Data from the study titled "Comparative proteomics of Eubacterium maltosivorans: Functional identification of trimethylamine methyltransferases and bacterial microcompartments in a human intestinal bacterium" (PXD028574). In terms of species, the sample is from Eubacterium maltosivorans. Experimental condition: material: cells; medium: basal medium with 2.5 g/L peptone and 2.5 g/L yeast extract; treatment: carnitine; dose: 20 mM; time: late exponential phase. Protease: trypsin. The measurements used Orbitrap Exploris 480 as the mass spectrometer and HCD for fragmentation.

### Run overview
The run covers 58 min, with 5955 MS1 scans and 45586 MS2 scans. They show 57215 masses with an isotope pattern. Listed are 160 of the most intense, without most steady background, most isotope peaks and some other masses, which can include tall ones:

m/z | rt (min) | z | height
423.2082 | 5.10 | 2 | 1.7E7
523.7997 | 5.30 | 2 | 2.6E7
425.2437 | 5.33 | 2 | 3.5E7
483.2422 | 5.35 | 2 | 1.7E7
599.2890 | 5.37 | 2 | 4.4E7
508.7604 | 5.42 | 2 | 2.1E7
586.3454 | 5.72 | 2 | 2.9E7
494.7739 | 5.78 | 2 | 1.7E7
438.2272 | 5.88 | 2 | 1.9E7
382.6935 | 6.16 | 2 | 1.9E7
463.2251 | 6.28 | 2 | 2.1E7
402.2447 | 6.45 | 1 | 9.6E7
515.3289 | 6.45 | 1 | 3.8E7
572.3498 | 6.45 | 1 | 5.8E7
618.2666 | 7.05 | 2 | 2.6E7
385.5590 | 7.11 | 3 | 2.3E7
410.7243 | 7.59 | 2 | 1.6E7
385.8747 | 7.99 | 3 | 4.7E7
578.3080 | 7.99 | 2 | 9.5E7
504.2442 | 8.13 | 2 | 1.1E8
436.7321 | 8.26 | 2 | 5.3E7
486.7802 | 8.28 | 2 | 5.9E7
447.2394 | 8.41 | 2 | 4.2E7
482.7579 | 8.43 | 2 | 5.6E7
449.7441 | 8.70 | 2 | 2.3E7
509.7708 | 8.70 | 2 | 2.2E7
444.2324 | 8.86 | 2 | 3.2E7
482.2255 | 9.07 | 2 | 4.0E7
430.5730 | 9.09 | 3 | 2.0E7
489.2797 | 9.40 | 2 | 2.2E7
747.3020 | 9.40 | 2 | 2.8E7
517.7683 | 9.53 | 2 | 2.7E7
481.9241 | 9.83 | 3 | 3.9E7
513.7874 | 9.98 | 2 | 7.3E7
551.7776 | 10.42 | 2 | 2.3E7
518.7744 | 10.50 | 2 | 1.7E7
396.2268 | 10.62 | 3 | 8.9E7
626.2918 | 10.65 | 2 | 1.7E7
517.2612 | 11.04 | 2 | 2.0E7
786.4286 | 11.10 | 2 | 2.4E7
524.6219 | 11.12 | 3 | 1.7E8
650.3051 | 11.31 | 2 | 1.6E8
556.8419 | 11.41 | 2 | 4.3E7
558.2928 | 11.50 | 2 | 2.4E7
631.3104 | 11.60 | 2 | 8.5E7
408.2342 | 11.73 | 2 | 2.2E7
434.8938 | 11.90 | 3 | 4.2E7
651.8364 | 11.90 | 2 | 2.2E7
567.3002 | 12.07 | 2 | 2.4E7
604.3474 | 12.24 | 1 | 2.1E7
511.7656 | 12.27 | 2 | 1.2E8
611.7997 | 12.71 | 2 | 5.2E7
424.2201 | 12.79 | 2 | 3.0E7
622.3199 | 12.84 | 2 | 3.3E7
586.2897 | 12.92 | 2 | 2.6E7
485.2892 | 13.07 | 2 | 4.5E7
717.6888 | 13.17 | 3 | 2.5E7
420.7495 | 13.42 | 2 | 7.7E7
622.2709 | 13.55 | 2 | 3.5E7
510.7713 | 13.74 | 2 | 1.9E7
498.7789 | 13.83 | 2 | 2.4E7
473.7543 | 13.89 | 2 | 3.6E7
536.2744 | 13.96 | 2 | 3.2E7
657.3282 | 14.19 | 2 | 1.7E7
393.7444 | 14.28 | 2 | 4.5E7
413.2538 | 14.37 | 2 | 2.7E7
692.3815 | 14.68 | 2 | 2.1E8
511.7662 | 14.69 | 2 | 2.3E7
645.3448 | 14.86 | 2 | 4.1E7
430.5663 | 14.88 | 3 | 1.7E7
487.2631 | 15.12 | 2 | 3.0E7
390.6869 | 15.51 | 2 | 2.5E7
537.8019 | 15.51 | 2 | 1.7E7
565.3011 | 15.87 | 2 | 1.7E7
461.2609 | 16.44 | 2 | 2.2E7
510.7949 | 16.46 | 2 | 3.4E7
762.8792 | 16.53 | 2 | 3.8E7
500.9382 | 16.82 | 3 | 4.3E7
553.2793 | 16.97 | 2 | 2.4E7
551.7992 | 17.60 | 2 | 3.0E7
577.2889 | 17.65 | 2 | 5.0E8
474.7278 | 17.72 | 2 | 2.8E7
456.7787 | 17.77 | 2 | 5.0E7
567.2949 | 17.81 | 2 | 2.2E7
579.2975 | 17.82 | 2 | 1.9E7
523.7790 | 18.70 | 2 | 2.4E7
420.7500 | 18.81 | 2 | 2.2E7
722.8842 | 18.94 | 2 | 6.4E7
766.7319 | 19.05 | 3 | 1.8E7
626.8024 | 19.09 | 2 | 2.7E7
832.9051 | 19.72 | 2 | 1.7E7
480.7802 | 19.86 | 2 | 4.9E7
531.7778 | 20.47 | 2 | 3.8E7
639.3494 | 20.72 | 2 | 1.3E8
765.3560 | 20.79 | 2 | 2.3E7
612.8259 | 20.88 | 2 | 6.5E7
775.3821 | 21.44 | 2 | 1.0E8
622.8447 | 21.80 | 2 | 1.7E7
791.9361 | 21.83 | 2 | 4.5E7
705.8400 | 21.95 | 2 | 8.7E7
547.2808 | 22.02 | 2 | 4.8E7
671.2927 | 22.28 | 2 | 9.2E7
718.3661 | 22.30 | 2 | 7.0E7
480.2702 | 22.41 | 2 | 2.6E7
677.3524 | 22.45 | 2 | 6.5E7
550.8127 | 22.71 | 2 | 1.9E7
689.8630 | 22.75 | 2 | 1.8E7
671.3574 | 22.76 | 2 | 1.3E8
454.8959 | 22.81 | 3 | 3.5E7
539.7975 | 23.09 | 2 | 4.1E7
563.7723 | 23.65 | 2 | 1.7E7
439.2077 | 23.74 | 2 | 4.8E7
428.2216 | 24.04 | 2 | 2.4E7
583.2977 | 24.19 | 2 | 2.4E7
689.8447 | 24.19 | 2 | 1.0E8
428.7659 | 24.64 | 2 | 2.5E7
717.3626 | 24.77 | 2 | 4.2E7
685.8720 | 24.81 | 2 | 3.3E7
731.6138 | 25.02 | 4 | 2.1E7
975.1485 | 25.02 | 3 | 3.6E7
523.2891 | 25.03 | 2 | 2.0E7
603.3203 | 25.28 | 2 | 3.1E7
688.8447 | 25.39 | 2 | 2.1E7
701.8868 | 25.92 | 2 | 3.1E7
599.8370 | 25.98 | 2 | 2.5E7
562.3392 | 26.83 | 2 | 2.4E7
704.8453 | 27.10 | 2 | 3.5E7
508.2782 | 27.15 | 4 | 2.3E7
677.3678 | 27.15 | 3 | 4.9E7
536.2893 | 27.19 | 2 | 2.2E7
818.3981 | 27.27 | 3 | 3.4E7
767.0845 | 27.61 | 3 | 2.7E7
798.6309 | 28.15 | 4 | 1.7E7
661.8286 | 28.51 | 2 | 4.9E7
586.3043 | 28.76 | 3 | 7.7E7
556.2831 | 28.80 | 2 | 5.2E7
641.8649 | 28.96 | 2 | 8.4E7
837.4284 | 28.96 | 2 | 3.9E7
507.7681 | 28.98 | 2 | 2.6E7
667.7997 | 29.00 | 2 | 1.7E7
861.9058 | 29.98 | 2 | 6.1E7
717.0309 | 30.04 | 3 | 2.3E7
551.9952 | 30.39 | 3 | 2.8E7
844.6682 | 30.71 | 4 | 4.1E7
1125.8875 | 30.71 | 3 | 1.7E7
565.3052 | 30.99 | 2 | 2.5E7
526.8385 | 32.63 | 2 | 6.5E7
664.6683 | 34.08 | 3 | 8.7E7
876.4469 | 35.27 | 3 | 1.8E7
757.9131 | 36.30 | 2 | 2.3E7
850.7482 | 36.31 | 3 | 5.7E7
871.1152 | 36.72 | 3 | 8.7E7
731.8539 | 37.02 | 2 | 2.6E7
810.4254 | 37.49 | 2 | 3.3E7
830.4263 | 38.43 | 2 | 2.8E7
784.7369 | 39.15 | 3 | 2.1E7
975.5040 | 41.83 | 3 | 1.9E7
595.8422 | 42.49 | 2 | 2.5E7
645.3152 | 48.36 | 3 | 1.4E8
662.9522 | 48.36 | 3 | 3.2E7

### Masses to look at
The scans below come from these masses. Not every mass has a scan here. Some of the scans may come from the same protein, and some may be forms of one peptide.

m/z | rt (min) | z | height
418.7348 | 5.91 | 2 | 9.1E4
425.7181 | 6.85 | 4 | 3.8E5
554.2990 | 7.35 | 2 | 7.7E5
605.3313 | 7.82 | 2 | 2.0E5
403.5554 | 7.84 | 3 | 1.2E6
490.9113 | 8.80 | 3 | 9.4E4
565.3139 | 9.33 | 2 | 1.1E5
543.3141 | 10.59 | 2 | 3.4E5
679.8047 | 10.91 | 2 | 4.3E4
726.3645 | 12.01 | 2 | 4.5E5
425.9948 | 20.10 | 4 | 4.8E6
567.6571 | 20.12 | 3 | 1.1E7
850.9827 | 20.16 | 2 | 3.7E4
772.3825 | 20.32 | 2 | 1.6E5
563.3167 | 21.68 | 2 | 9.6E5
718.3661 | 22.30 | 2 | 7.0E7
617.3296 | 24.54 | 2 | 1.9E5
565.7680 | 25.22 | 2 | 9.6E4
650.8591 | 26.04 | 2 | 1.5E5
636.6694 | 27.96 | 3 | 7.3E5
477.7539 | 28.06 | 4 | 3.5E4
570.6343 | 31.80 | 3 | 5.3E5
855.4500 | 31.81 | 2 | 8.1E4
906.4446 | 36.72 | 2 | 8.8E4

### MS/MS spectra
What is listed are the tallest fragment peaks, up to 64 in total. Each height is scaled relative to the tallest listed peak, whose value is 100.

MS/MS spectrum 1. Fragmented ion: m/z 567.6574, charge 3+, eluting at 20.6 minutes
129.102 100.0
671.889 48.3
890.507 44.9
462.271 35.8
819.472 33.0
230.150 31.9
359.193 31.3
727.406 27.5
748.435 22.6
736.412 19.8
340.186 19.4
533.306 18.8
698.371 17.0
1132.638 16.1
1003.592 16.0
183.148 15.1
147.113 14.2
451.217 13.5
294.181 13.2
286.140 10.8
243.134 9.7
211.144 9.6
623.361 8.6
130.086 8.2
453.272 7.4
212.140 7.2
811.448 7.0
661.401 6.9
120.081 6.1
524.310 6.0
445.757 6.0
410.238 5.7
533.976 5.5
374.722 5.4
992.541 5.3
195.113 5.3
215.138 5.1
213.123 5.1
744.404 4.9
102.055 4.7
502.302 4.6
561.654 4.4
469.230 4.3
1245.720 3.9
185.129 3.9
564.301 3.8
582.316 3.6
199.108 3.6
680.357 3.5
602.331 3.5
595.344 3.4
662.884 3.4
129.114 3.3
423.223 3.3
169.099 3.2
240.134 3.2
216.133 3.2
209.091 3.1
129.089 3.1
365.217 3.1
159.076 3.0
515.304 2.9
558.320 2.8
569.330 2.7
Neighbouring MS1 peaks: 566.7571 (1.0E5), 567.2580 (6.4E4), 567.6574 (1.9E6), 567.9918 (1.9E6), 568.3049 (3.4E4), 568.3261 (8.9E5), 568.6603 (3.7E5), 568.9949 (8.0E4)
Peak annotations:
y1+ +K 147.113
y2+ +F 294.181
y3+ +A 365.217
y4+ +P 462.271
y5+ +A 533.306
y6+ +K 661.401
y7+ +S 748.435
y7++ 374.722
y8+ +A 819.472
y8++ 410.238
y9+ +A 890.507
y9++ 445.757
y10+ +I 1003.592
y10++ 502.302
y11+ +E 1132.638
y12+ +I 1245.720
y12++ 623.361
y13++ +P 671.889
y14++ +E 736.412
y15+++ +K 533.976
b2+ +TK 230.150
b3+ +E 359.193
b5+ +PI 569.330
b6+ +E 698.371
b7+ +I 811.448
y1-H2O+ 129.102
y1-NH3+ 130.086
y13-H2O++ 662.884
y14-H2O++ 727.406
b2-H2O+ 212.140
b2-NH3+ 213.123
b6-H2O+ 680.357
p-H2O+++ 561.654
internal-AS 159.076
internal-AP 169.099
internal-PI-CO 183.148
internal-IA 185.129
internal-PI 211.144
internal-IE-CO 215.138
internal-SK 216.133
internal-APA 240.134
internal-IE 243.134
internal-EPI 340.186
internal-PIEI 453.272
internal-EPIE 469.230
internal-PIEIA 524.310
internal-PIEIAA 595.344
immonium E 102.055
immonium F 120.081
Putative IDs:
1) TKEPIEIAASKAPAFK, probability 0.99

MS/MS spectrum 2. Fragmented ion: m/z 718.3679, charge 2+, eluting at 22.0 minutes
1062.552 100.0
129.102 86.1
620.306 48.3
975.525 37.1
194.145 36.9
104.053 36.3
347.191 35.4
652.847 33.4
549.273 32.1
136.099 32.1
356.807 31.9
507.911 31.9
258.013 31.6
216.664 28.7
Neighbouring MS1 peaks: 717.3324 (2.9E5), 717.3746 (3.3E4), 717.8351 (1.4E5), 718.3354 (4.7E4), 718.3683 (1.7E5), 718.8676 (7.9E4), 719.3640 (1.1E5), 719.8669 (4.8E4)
Peak annotations:
y3+ +AEK 347.191
y5+ +AM 549.273
y6+ +A 620.306
y9+ +ELI 975.525
y10+ +S 1062.552
y12++ +NK 652.847
y1-H2O+ 129.102
immonium M 104.053
Putative IDs:
1) MNKSELIAAMAEK, probability 0.99

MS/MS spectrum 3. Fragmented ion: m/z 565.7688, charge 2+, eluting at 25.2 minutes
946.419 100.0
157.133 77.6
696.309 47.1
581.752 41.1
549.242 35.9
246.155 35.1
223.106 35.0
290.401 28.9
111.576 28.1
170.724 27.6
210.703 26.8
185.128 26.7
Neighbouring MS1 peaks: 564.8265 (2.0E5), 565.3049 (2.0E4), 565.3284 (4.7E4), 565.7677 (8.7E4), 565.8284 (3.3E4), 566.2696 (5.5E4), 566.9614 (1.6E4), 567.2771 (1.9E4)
Peak annotations:
y2+ +AR 246.155
y5+ +GMD 549.242
y6+ +F 696.309
b2+ +AL 185.128
a2+ 157.133
Putative IDs:
1) ALSYFGMDAR, probability 0.90

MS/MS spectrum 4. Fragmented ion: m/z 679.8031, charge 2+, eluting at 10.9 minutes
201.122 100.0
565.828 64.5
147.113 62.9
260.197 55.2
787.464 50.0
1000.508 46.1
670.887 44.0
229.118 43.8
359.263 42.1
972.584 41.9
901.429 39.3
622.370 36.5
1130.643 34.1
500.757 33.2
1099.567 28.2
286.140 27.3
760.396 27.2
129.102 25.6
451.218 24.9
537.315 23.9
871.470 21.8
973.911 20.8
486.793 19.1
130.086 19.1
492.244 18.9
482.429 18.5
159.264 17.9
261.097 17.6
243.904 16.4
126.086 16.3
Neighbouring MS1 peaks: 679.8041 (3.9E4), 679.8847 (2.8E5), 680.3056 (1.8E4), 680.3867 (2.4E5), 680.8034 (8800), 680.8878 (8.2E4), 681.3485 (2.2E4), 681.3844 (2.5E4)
Peak annotations: none
Putative IDs: no peptide assigned
Seems to contain ions of: DLGTGKSQNVVIK [z=2] - y1+ 147.113, b2+ 229.118, y2+ 260.197, b3+ 286.140, y3+ 359.263, y7+ 787.464, y9+ 972.584, b10+ 1000.508, b11+ 1099.567

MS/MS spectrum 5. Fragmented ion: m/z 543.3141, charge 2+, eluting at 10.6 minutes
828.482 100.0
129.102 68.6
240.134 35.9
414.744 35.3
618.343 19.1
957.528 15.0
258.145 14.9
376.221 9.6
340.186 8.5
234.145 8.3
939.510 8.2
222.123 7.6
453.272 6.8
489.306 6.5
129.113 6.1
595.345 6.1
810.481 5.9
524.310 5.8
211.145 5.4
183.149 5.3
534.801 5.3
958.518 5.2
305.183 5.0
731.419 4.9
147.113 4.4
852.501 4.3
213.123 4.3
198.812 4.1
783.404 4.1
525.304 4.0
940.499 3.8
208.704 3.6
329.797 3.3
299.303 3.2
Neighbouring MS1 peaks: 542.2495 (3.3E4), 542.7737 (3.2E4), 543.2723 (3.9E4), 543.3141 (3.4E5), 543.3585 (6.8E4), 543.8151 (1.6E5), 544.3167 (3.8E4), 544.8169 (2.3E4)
Peak annotations:
y1+ +K 147.113
y2+ +S 234.145
y3+ +A 305.183
y4+ +A 376.221
y5+ +I 489.306
y6+ +E 618.343
y7+ +I 731.419
y8+ +P 828.482
y8++ 414.744
y9+ +E 957.528
b2+ +KE 258.145
b9+ 939.510
y1-H2O+ 129.102
y8-H2O+ 810.481
y9-NH3+ 940.499
b2-H2O+ 240.134
p-NH3++ 534.801
internal-PI-CO 183.149
internal-PI 211.145
internal-EPI 340.186
internal-PIEI 453.272
internal-PIEIA 524.310
internal-PIEIAA 595.345
Putative IDs:
1) KEPIEIAASK, probability 0.99

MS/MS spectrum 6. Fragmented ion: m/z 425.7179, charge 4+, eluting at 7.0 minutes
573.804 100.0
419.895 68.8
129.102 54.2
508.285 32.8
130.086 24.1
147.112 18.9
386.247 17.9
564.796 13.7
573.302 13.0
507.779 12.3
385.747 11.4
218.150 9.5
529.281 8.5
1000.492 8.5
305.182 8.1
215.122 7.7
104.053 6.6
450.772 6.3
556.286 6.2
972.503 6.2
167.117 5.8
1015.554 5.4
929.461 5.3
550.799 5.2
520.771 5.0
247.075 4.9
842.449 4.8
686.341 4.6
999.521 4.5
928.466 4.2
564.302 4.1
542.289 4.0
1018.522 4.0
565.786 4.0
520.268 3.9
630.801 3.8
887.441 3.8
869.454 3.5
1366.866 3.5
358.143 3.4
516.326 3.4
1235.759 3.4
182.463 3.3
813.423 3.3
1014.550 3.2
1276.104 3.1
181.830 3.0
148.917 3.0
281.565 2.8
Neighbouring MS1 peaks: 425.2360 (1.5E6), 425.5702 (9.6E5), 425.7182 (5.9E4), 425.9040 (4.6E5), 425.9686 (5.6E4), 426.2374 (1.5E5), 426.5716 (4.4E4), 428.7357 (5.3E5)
Peak annotations: none
Putative IDs: none found

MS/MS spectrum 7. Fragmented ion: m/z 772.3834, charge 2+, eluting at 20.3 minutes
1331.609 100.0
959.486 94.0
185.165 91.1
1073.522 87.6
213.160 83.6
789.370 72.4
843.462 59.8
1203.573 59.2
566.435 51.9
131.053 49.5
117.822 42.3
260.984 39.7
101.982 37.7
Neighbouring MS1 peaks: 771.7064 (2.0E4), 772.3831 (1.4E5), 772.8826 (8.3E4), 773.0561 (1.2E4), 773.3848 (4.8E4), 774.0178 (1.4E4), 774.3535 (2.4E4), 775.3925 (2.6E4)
Peak annotations:
y6+ 789.370
y8+ +GL 959.486
y9+ +N 1073.522
y11+ +EE 1331.609
b2+ +VL 213.160
a2+ 185.165
Putative IDs:
1) VLEENGLEQEVER, probability 0.90

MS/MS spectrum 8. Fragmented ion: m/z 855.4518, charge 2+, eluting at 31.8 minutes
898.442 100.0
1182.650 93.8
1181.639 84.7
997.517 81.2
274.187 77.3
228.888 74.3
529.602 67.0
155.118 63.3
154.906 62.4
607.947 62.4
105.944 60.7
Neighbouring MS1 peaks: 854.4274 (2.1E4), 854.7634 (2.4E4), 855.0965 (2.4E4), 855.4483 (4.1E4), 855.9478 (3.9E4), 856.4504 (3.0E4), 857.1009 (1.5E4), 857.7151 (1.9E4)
Peak annotations:
y2+ +VR 274.187
y8+ 898.442
y9+ +V 997.517
y11+ +AL 1181.639
y11+ 13C 1182.650
Putative IDs:
1) EGDKVALVGFGTFDVR, probability 0.90

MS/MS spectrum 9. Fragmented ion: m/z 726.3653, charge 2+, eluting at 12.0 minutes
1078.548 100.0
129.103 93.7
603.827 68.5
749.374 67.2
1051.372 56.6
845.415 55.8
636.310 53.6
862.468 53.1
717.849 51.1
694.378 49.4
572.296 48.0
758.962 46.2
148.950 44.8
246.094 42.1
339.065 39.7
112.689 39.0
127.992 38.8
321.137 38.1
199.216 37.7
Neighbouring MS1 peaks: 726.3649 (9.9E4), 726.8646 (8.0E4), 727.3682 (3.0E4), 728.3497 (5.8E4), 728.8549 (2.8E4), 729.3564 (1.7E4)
Peak annotations:
y6+ 636.310
y7+ +I 749.374
y8+ +L 862.468
y10+ +SE 1078.548
y11++ +K 603.827
b2+ +MN 246.094
y1-H2O+ 129.103
p-NH3++ 717.849
Putative IDs:
1) MNKSELIAAM(ox)AEK, probability 0.90

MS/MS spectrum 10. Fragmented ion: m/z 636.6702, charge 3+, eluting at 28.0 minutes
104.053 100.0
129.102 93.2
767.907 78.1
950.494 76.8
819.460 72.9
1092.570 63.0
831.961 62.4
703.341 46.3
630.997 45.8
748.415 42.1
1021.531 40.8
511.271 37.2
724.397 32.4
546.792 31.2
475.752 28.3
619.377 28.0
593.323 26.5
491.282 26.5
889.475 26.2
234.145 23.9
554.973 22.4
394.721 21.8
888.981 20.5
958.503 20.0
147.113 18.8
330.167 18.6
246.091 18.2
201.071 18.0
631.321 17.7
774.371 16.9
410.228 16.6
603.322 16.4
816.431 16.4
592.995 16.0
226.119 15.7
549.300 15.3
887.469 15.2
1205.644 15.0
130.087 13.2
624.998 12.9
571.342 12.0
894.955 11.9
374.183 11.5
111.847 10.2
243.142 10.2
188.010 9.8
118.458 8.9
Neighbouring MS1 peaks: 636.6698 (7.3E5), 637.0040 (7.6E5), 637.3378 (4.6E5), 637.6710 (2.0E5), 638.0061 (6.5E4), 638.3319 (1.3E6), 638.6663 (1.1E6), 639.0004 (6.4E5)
Against scan 2, the neutral mass is about 472.27 Da heavier. Moved by the same mass, divided by the ion's charge: that scan's y3+ to 819.460 (y8+ here), y5+ to 1021.531 (y10+ here), y6+ to 1092.570 (y11+ here), y12++ to 888.981 (y17++ here).
Peak annotations:
y1+ +K 147.113
y2+ +S 234.145
y5+ +SGL 491.282
y6+ +K 619.377
y7+ +E 748.415
y8+ +A 819.460
y8++ 410.228
y9+ +M 950.494
y9++ 475.752
y10+ +A 1021.531
y10++ 511.271
y11+ +A 1092.570
y11++ 546.792
y12+ +I 1205.644
y12++ 603.322
y14++ +EL 724.397
y15++ +S 767.907
y16++ +K 831.961
y16+++ 554.973
y17++ +N 888.981
b2+ +MN 246.091
b3+ +K 374.183
b6+ +SEL 703.341
b7+ +I 816.431
b8+ +A 887.469
b9+ +A 958.503
y1-H2O+ 129.102
y1-NH3+ 130.087
p-NH3+++ 630.997
internal-SEL 330.167
immonium M 104.053
y17++ 13C 889.475
Putative IDs:
1) MNKSELIAAMAEKSGLSK, probability 0.99

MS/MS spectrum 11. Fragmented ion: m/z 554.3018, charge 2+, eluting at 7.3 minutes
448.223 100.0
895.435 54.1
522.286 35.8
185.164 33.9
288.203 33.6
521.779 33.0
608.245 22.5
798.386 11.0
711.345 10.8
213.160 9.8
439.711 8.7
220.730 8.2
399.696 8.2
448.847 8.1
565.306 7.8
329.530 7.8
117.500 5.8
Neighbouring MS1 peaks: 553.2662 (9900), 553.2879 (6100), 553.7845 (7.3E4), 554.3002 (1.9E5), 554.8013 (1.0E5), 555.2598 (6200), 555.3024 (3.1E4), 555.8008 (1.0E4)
Peak annotations:
y2+ +LR 288.203
y6+ 711.345
y7+ +S 798.386
y7++ 399.696
y8+ +P 895.435
y8++ 448.223
b2+ +VL 213.160
y8-NH3++ 439.711
a2+ 185.164
internal-PSNHGD 608.245
Putative IDs:
1) VLPSNHGDLR, probability 0.90

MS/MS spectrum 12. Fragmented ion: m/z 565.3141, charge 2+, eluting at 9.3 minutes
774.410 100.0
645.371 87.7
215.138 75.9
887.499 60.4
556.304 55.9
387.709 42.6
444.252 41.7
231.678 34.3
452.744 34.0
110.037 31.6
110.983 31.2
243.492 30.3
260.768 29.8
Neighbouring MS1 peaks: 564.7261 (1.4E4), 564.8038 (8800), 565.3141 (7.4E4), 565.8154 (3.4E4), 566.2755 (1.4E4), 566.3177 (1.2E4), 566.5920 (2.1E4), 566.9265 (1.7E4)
Peak annotations:
y5+ 645.371
y6+ +E 774.410
y6++ 387.709
y7+ +I 887.499
y7++ 444.252
a2+ 215.138
p-H2O++ 556.304
Putative IDs:
1) EIIEEVNRK, probability 0.90

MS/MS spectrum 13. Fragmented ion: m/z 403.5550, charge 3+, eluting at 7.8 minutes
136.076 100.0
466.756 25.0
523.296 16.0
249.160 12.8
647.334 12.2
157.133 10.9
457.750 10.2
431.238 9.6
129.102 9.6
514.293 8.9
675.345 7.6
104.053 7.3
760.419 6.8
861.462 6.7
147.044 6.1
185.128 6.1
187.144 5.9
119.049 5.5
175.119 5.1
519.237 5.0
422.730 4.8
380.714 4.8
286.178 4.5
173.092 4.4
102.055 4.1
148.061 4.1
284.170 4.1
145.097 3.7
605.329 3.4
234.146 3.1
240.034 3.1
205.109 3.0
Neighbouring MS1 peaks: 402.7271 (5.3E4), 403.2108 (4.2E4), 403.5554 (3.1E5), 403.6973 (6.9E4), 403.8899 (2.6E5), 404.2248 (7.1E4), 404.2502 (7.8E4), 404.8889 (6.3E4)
Peak annotations:
y1+ +E 148.061
y4+ +KEN 519.237
y5+ +K 647.334
y6+ +I 760.419
y6++ 380.714
y7+ +T 861.462
y7++ 431.238
y8++ +A 466.756
y9++ +L 523.296
y7-NH3++ 422.730
y8-H2O++ 457.750
y9-H2O++ 514.293
a2+ 249.160
internal-AT-CO 145.097
internal-LA-CO 157.133
internal-AT 173.092
internal-LA 185.128
internal-LAT 286.178
immonium E 102.055
immonium Y 136.076
Putative IDs:
1) YLATIKKENE, probability 0.99

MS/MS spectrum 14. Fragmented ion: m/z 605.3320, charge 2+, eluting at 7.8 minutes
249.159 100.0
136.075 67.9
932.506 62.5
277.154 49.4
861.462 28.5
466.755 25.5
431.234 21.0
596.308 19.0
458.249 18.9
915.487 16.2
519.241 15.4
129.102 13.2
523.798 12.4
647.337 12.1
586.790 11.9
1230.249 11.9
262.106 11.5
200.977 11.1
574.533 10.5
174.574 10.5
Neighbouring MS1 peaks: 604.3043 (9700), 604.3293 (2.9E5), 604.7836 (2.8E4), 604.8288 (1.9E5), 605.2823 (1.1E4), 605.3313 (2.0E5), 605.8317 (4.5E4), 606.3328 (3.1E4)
Peak annotations:
y2+ +NE 262.106
y4+ +KE 519.241
y5+ +K 647.337
y7+ +TI 861.462
y7++ 431.234
y8+ +A 932.506
y8++ 466.755
b2+ +YL 277.154
y8-NH3+ 915.487
y8-NH3++ 458.249
a2+ 249.159
p-NH3++ 596.308
immonium Y 136.075
Putative IDs:
1) YLATIKKENE isolated at M+1, probability 0.99

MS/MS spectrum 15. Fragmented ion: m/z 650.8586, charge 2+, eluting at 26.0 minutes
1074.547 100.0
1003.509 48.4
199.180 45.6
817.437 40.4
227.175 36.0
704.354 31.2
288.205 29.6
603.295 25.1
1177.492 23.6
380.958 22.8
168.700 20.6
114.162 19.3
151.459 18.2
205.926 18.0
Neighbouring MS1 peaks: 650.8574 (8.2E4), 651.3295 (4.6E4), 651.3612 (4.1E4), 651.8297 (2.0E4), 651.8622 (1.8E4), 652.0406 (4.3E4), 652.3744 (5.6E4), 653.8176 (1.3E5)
Peak annotations:
y2+ +LR 288.205
y6+ 704.354
y7+ +L 817.437
y9+ +GE 1003.509
y10+ +A 1074.547
b2+ +LL 227.175
a2+ 199.180
Putative IDs:
1) LLAGELTAEDLR, probability 0.90

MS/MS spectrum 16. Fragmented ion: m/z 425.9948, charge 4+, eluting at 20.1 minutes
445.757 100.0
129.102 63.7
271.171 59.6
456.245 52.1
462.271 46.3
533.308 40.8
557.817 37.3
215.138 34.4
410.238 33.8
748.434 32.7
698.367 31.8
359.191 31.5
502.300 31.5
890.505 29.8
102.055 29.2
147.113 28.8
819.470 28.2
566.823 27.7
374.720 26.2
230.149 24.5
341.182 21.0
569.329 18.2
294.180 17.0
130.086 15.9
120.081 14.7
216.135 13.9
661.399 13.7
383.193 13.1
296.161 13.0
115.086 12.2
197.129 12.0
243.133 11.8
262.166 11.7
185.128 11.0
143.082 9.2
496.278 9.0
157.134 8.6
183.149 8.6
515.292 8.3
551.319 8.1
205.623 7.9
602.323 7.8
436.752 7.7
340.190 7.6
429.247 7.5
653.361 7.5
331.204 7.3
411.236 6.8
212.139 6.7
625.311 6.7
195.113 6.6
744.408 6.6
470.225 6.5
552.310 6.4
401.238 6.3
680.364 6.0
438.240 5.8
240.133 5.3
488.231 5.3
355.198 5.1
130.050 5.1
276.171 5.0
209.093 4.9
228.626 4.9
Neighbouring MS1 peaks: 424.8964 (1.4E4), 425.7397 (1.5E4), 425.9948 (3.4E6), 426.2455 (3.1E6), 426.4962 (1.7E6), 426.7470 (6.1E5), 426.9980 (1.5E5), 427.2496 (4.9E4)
The same neutral mass as scan 1, at another charge and at about the same time. The peaks in common include scan 1's y6+, y7+, y7++, y8+, y8++, y9+, y9++ and y10++.
Peak annotations:
y1+ +K 147.113
y2+ +F 294.180
y4+ +PA 462.271
y5+ +A 533.308
y6+ +K 661.399
y6++ 331.204
y7+ +S 748.434
y7++ 374.720
y8+ +A 819.470
y8++ 410.238
y9+ +A 890.505
y9++ 445.757
y10++ +I 502.300
y11++ +E 566.823
b2+ +TK 230.149
b3+ +E 359.191
b4+ +P 456.245
b4++ 228.626
b5+ +I 569.329
b6+ +E 698.367
y1-H2O+ 129.102
y1-NH3+ 130.086
y2-H2O+ 276.171
y8-H2O++ 401.238
y9-H2O++ 436.752
y11-H2O++ 557.817
b2-H2O+ 212.139
b3-H2O+ 341.182
b4-H2O+ 438.240
b5-H2O+ 551.319
b6-H2O+ 680.364
internal-AA-CO 115.086
internal-AA 143.082
internal-IA-CO 157.134
internal-IA 185.128
internal-IE-CO 215.138
internal-SK 216.135
internal-APA 240.133
internal-IE 243.133
internal-KEP 355.198
immonium E 102.055
immonium F 120.081
Putative IDs:
1) TKEPIEIAASKAPAFK, probability 0.99

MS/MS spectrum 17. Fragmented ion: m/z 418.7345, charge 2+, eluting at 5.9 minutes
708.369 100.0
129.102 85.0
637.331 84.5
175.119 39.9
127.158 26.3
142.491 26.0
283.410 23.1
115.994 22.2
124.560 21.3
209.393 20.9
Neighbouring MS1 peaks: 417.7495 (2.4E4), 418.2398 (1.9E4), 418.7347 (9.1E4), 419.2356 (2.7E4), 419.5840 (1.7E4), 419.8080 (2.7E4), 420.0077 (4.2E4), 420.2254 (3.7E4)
Peak annotations:
y1+ +R 175.119
y5+ 637.331
y6+ +A 708.369
Putative IDs:
1) KAGLEYR, probability 0.99

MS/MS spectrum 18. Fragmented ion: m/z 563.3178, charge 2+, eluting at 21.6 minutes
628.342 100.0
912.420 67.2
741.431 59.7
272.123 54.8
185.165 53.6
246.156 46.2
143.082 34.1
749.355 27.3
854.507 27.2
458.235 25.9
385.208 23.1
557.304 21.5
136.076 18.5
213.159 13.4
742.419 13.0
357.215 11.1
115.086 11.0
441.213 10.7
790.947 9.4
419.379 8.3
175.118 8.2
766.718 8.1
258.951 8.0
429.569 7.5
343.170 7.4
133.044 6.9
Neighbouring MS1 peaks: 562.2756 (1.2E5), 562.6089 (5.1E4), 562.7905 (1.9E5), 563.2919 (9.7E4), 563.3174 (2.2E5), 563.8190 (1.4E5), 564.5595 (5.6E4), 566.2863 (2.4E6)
Peak annotations:
y1+ +R 175.118
y2+ +A 246.156
y4+ +PD 458.235
y5+ +V 557.304
y6+ +A 628.342
y7+ +I 741.431
y8+ +L 854.507
b2+ +AA 143.082
b3+ +E 272.123
b4+ +L 385.208
y3-H2O+ 343.170
y4-NH3+ 441.213
a2+ 115.086
a4+ 357.215
Putative IDs:
1) AAELIAVPDAR, probability 0.99

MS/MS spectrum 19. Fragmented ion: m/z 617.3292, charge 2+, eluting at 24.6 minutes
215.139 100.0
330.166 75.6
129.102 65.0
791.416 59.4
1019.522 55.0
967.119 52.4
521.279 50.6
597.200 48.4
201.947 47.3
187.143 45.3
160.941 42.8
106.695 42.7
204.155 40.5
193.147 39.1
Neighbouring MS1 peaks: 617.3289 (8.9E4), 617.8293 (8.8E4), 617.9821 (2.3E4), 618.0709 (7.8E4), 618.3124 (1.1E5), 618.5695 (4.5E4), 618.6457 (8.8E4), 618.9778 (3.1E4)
Peak annotations:
y5+ 521.279
y8+ +AQA 791.416
y10+ +DL 1019.522
b2+ +IT 215.139
b3+ +D 330.166
y1-H2O+ 129.102
a2+ 187.143
Putative IDs:
1) ITDLAQAMGVSK, probability 0.90

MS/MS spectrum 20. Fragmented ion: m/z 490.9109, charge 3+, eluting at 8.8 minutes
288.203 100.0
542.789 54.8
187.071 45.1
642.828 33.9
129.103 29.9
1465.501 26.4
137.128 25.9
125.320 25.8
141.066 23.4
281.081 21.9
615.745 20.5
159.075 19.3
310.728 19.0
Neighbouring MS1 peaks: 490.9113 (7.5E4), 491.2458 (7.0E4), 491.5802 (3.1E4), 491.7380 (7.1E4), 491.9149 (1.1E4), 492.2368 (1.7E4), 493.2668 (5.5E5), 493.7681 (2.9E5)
Peak annotations:
y2+ +LR 288.203
y9++ 542.789
y11++ +AE 642.828
b2+ +AD 187.071
a2+ 159.075
Putative IDs:
1) ADAETSDHIKDLR, probability 0.90

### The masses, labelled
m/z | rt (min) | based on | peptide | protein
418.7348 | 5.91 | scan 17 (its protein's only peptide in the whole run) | KAGLEYR | sdaAB (rests on one peptide)
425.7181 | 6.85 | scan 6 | not assigned | -
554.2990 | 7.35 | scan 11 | VLPSNHGDLR | Transcriptional regulator (A0A2A5TGD6)
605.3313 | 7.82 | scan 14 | YLATIKKENE isolated at M+1 | Transcriptional regulator (A0A2A5TGD6)
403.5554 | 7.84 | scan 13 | YLATIKKENE | Transcriptional regulator (A0A2A5TGD6)
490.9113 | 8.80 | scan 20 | ADAETSDHIKDLR | addA
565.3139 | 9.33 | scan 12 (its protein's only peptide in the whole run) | EIIEEVNRK | Abasic site processing protein (A0A4P9C8S3) (rests on one peptide)
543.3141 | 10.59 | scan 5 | KEPIEIAASK | HU family DNA-binding protein (A0A4P9C9X5)
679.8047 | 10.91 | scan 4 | not assigned | -
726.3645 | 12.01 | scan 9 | MNKSELIAAM(ox)AEK | HU family DNA-binding protein (A0A4P9C9X5)
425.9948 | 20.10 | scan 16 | TKEPIEIAASKAPAFK | HU family DNA-binding protein (A0A4P9C9X5)
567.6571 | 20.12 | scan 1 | TKEPIEIAASKAPAFK | HU family DNA-binding protein (A0A4P9C9X5)
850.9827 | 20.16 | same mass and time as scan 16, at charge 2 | TKEPIEIAASKAPAFK | HU family DNA-binding protein (A0A4P9C9X5)
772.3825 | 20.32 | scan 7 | VLEENGLEQEVER | Hydroxyacid dehydrogenase (A0A4P9CD88)
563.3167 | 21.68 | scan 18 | AAELIAVPDAR | pduE
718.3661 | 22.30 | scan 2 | MNKSELIAAMAEK | HU family DNA-binding protein (A0A4P9C9X5)
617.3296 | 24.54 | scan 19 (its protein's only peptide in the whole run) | ITDLAQAMGVSK | Metal-dependent transcriptional regulator (A0A4P9CFM3) (rests on one peptide)
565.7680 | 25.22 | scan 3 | ALSYFGMDAR | addA
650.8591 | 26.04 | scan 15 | LLAGELTAEDLR | pduE
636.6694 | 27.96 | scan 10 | MNKSELIAAMAEKSGLSK | HU family DNA-binding protein (A0A4P9C9X5)
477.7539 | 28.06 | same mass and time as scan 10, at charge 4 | MNKSELIAAMAEKSGLSK | HU family DNA-binding protein (A0A4P9C9X5)
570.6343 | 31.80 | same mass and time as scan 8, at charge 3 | EGDKVALVGFGTFDVR | HU family DNA-binding protein (A0A4P9C9X5)
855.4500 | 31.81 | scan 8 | EGDKVALVGFGTFDVR | HU family DNA-binding protein (A0A4P9C9X5)
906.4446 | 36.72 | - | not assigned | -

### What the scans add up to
- Scans 1, 2, 5, 8, 9, 10 and 16: 5 peptides of HU family DNA-binding protein (CPZ25_009200, A0A4P9C9X5). These scans cover residues 1-18, 38-53 and 65-80 of its 91 residues.
- Scans 3 and 20: 2 peptides of DNA 3'-5' helicase (addA, A0A4P9CBD6). These scans cover residues 196-205 and 290-302 of its 1190 residues.
- Scans 11, 13 and 14: 2 peptides of Transcriptional regulator (CPZ25_004535, A0A2A5TGD6). These scans cover residues 154-163 and 206-215 of its 215 residues.
- Scans 15 and 18: 2 peptides of Propanediol dehydratase small subunit PduE (pduE, A0A4V1GM22). These scans cover residues 65-76 and 104-114 of its 169 residues.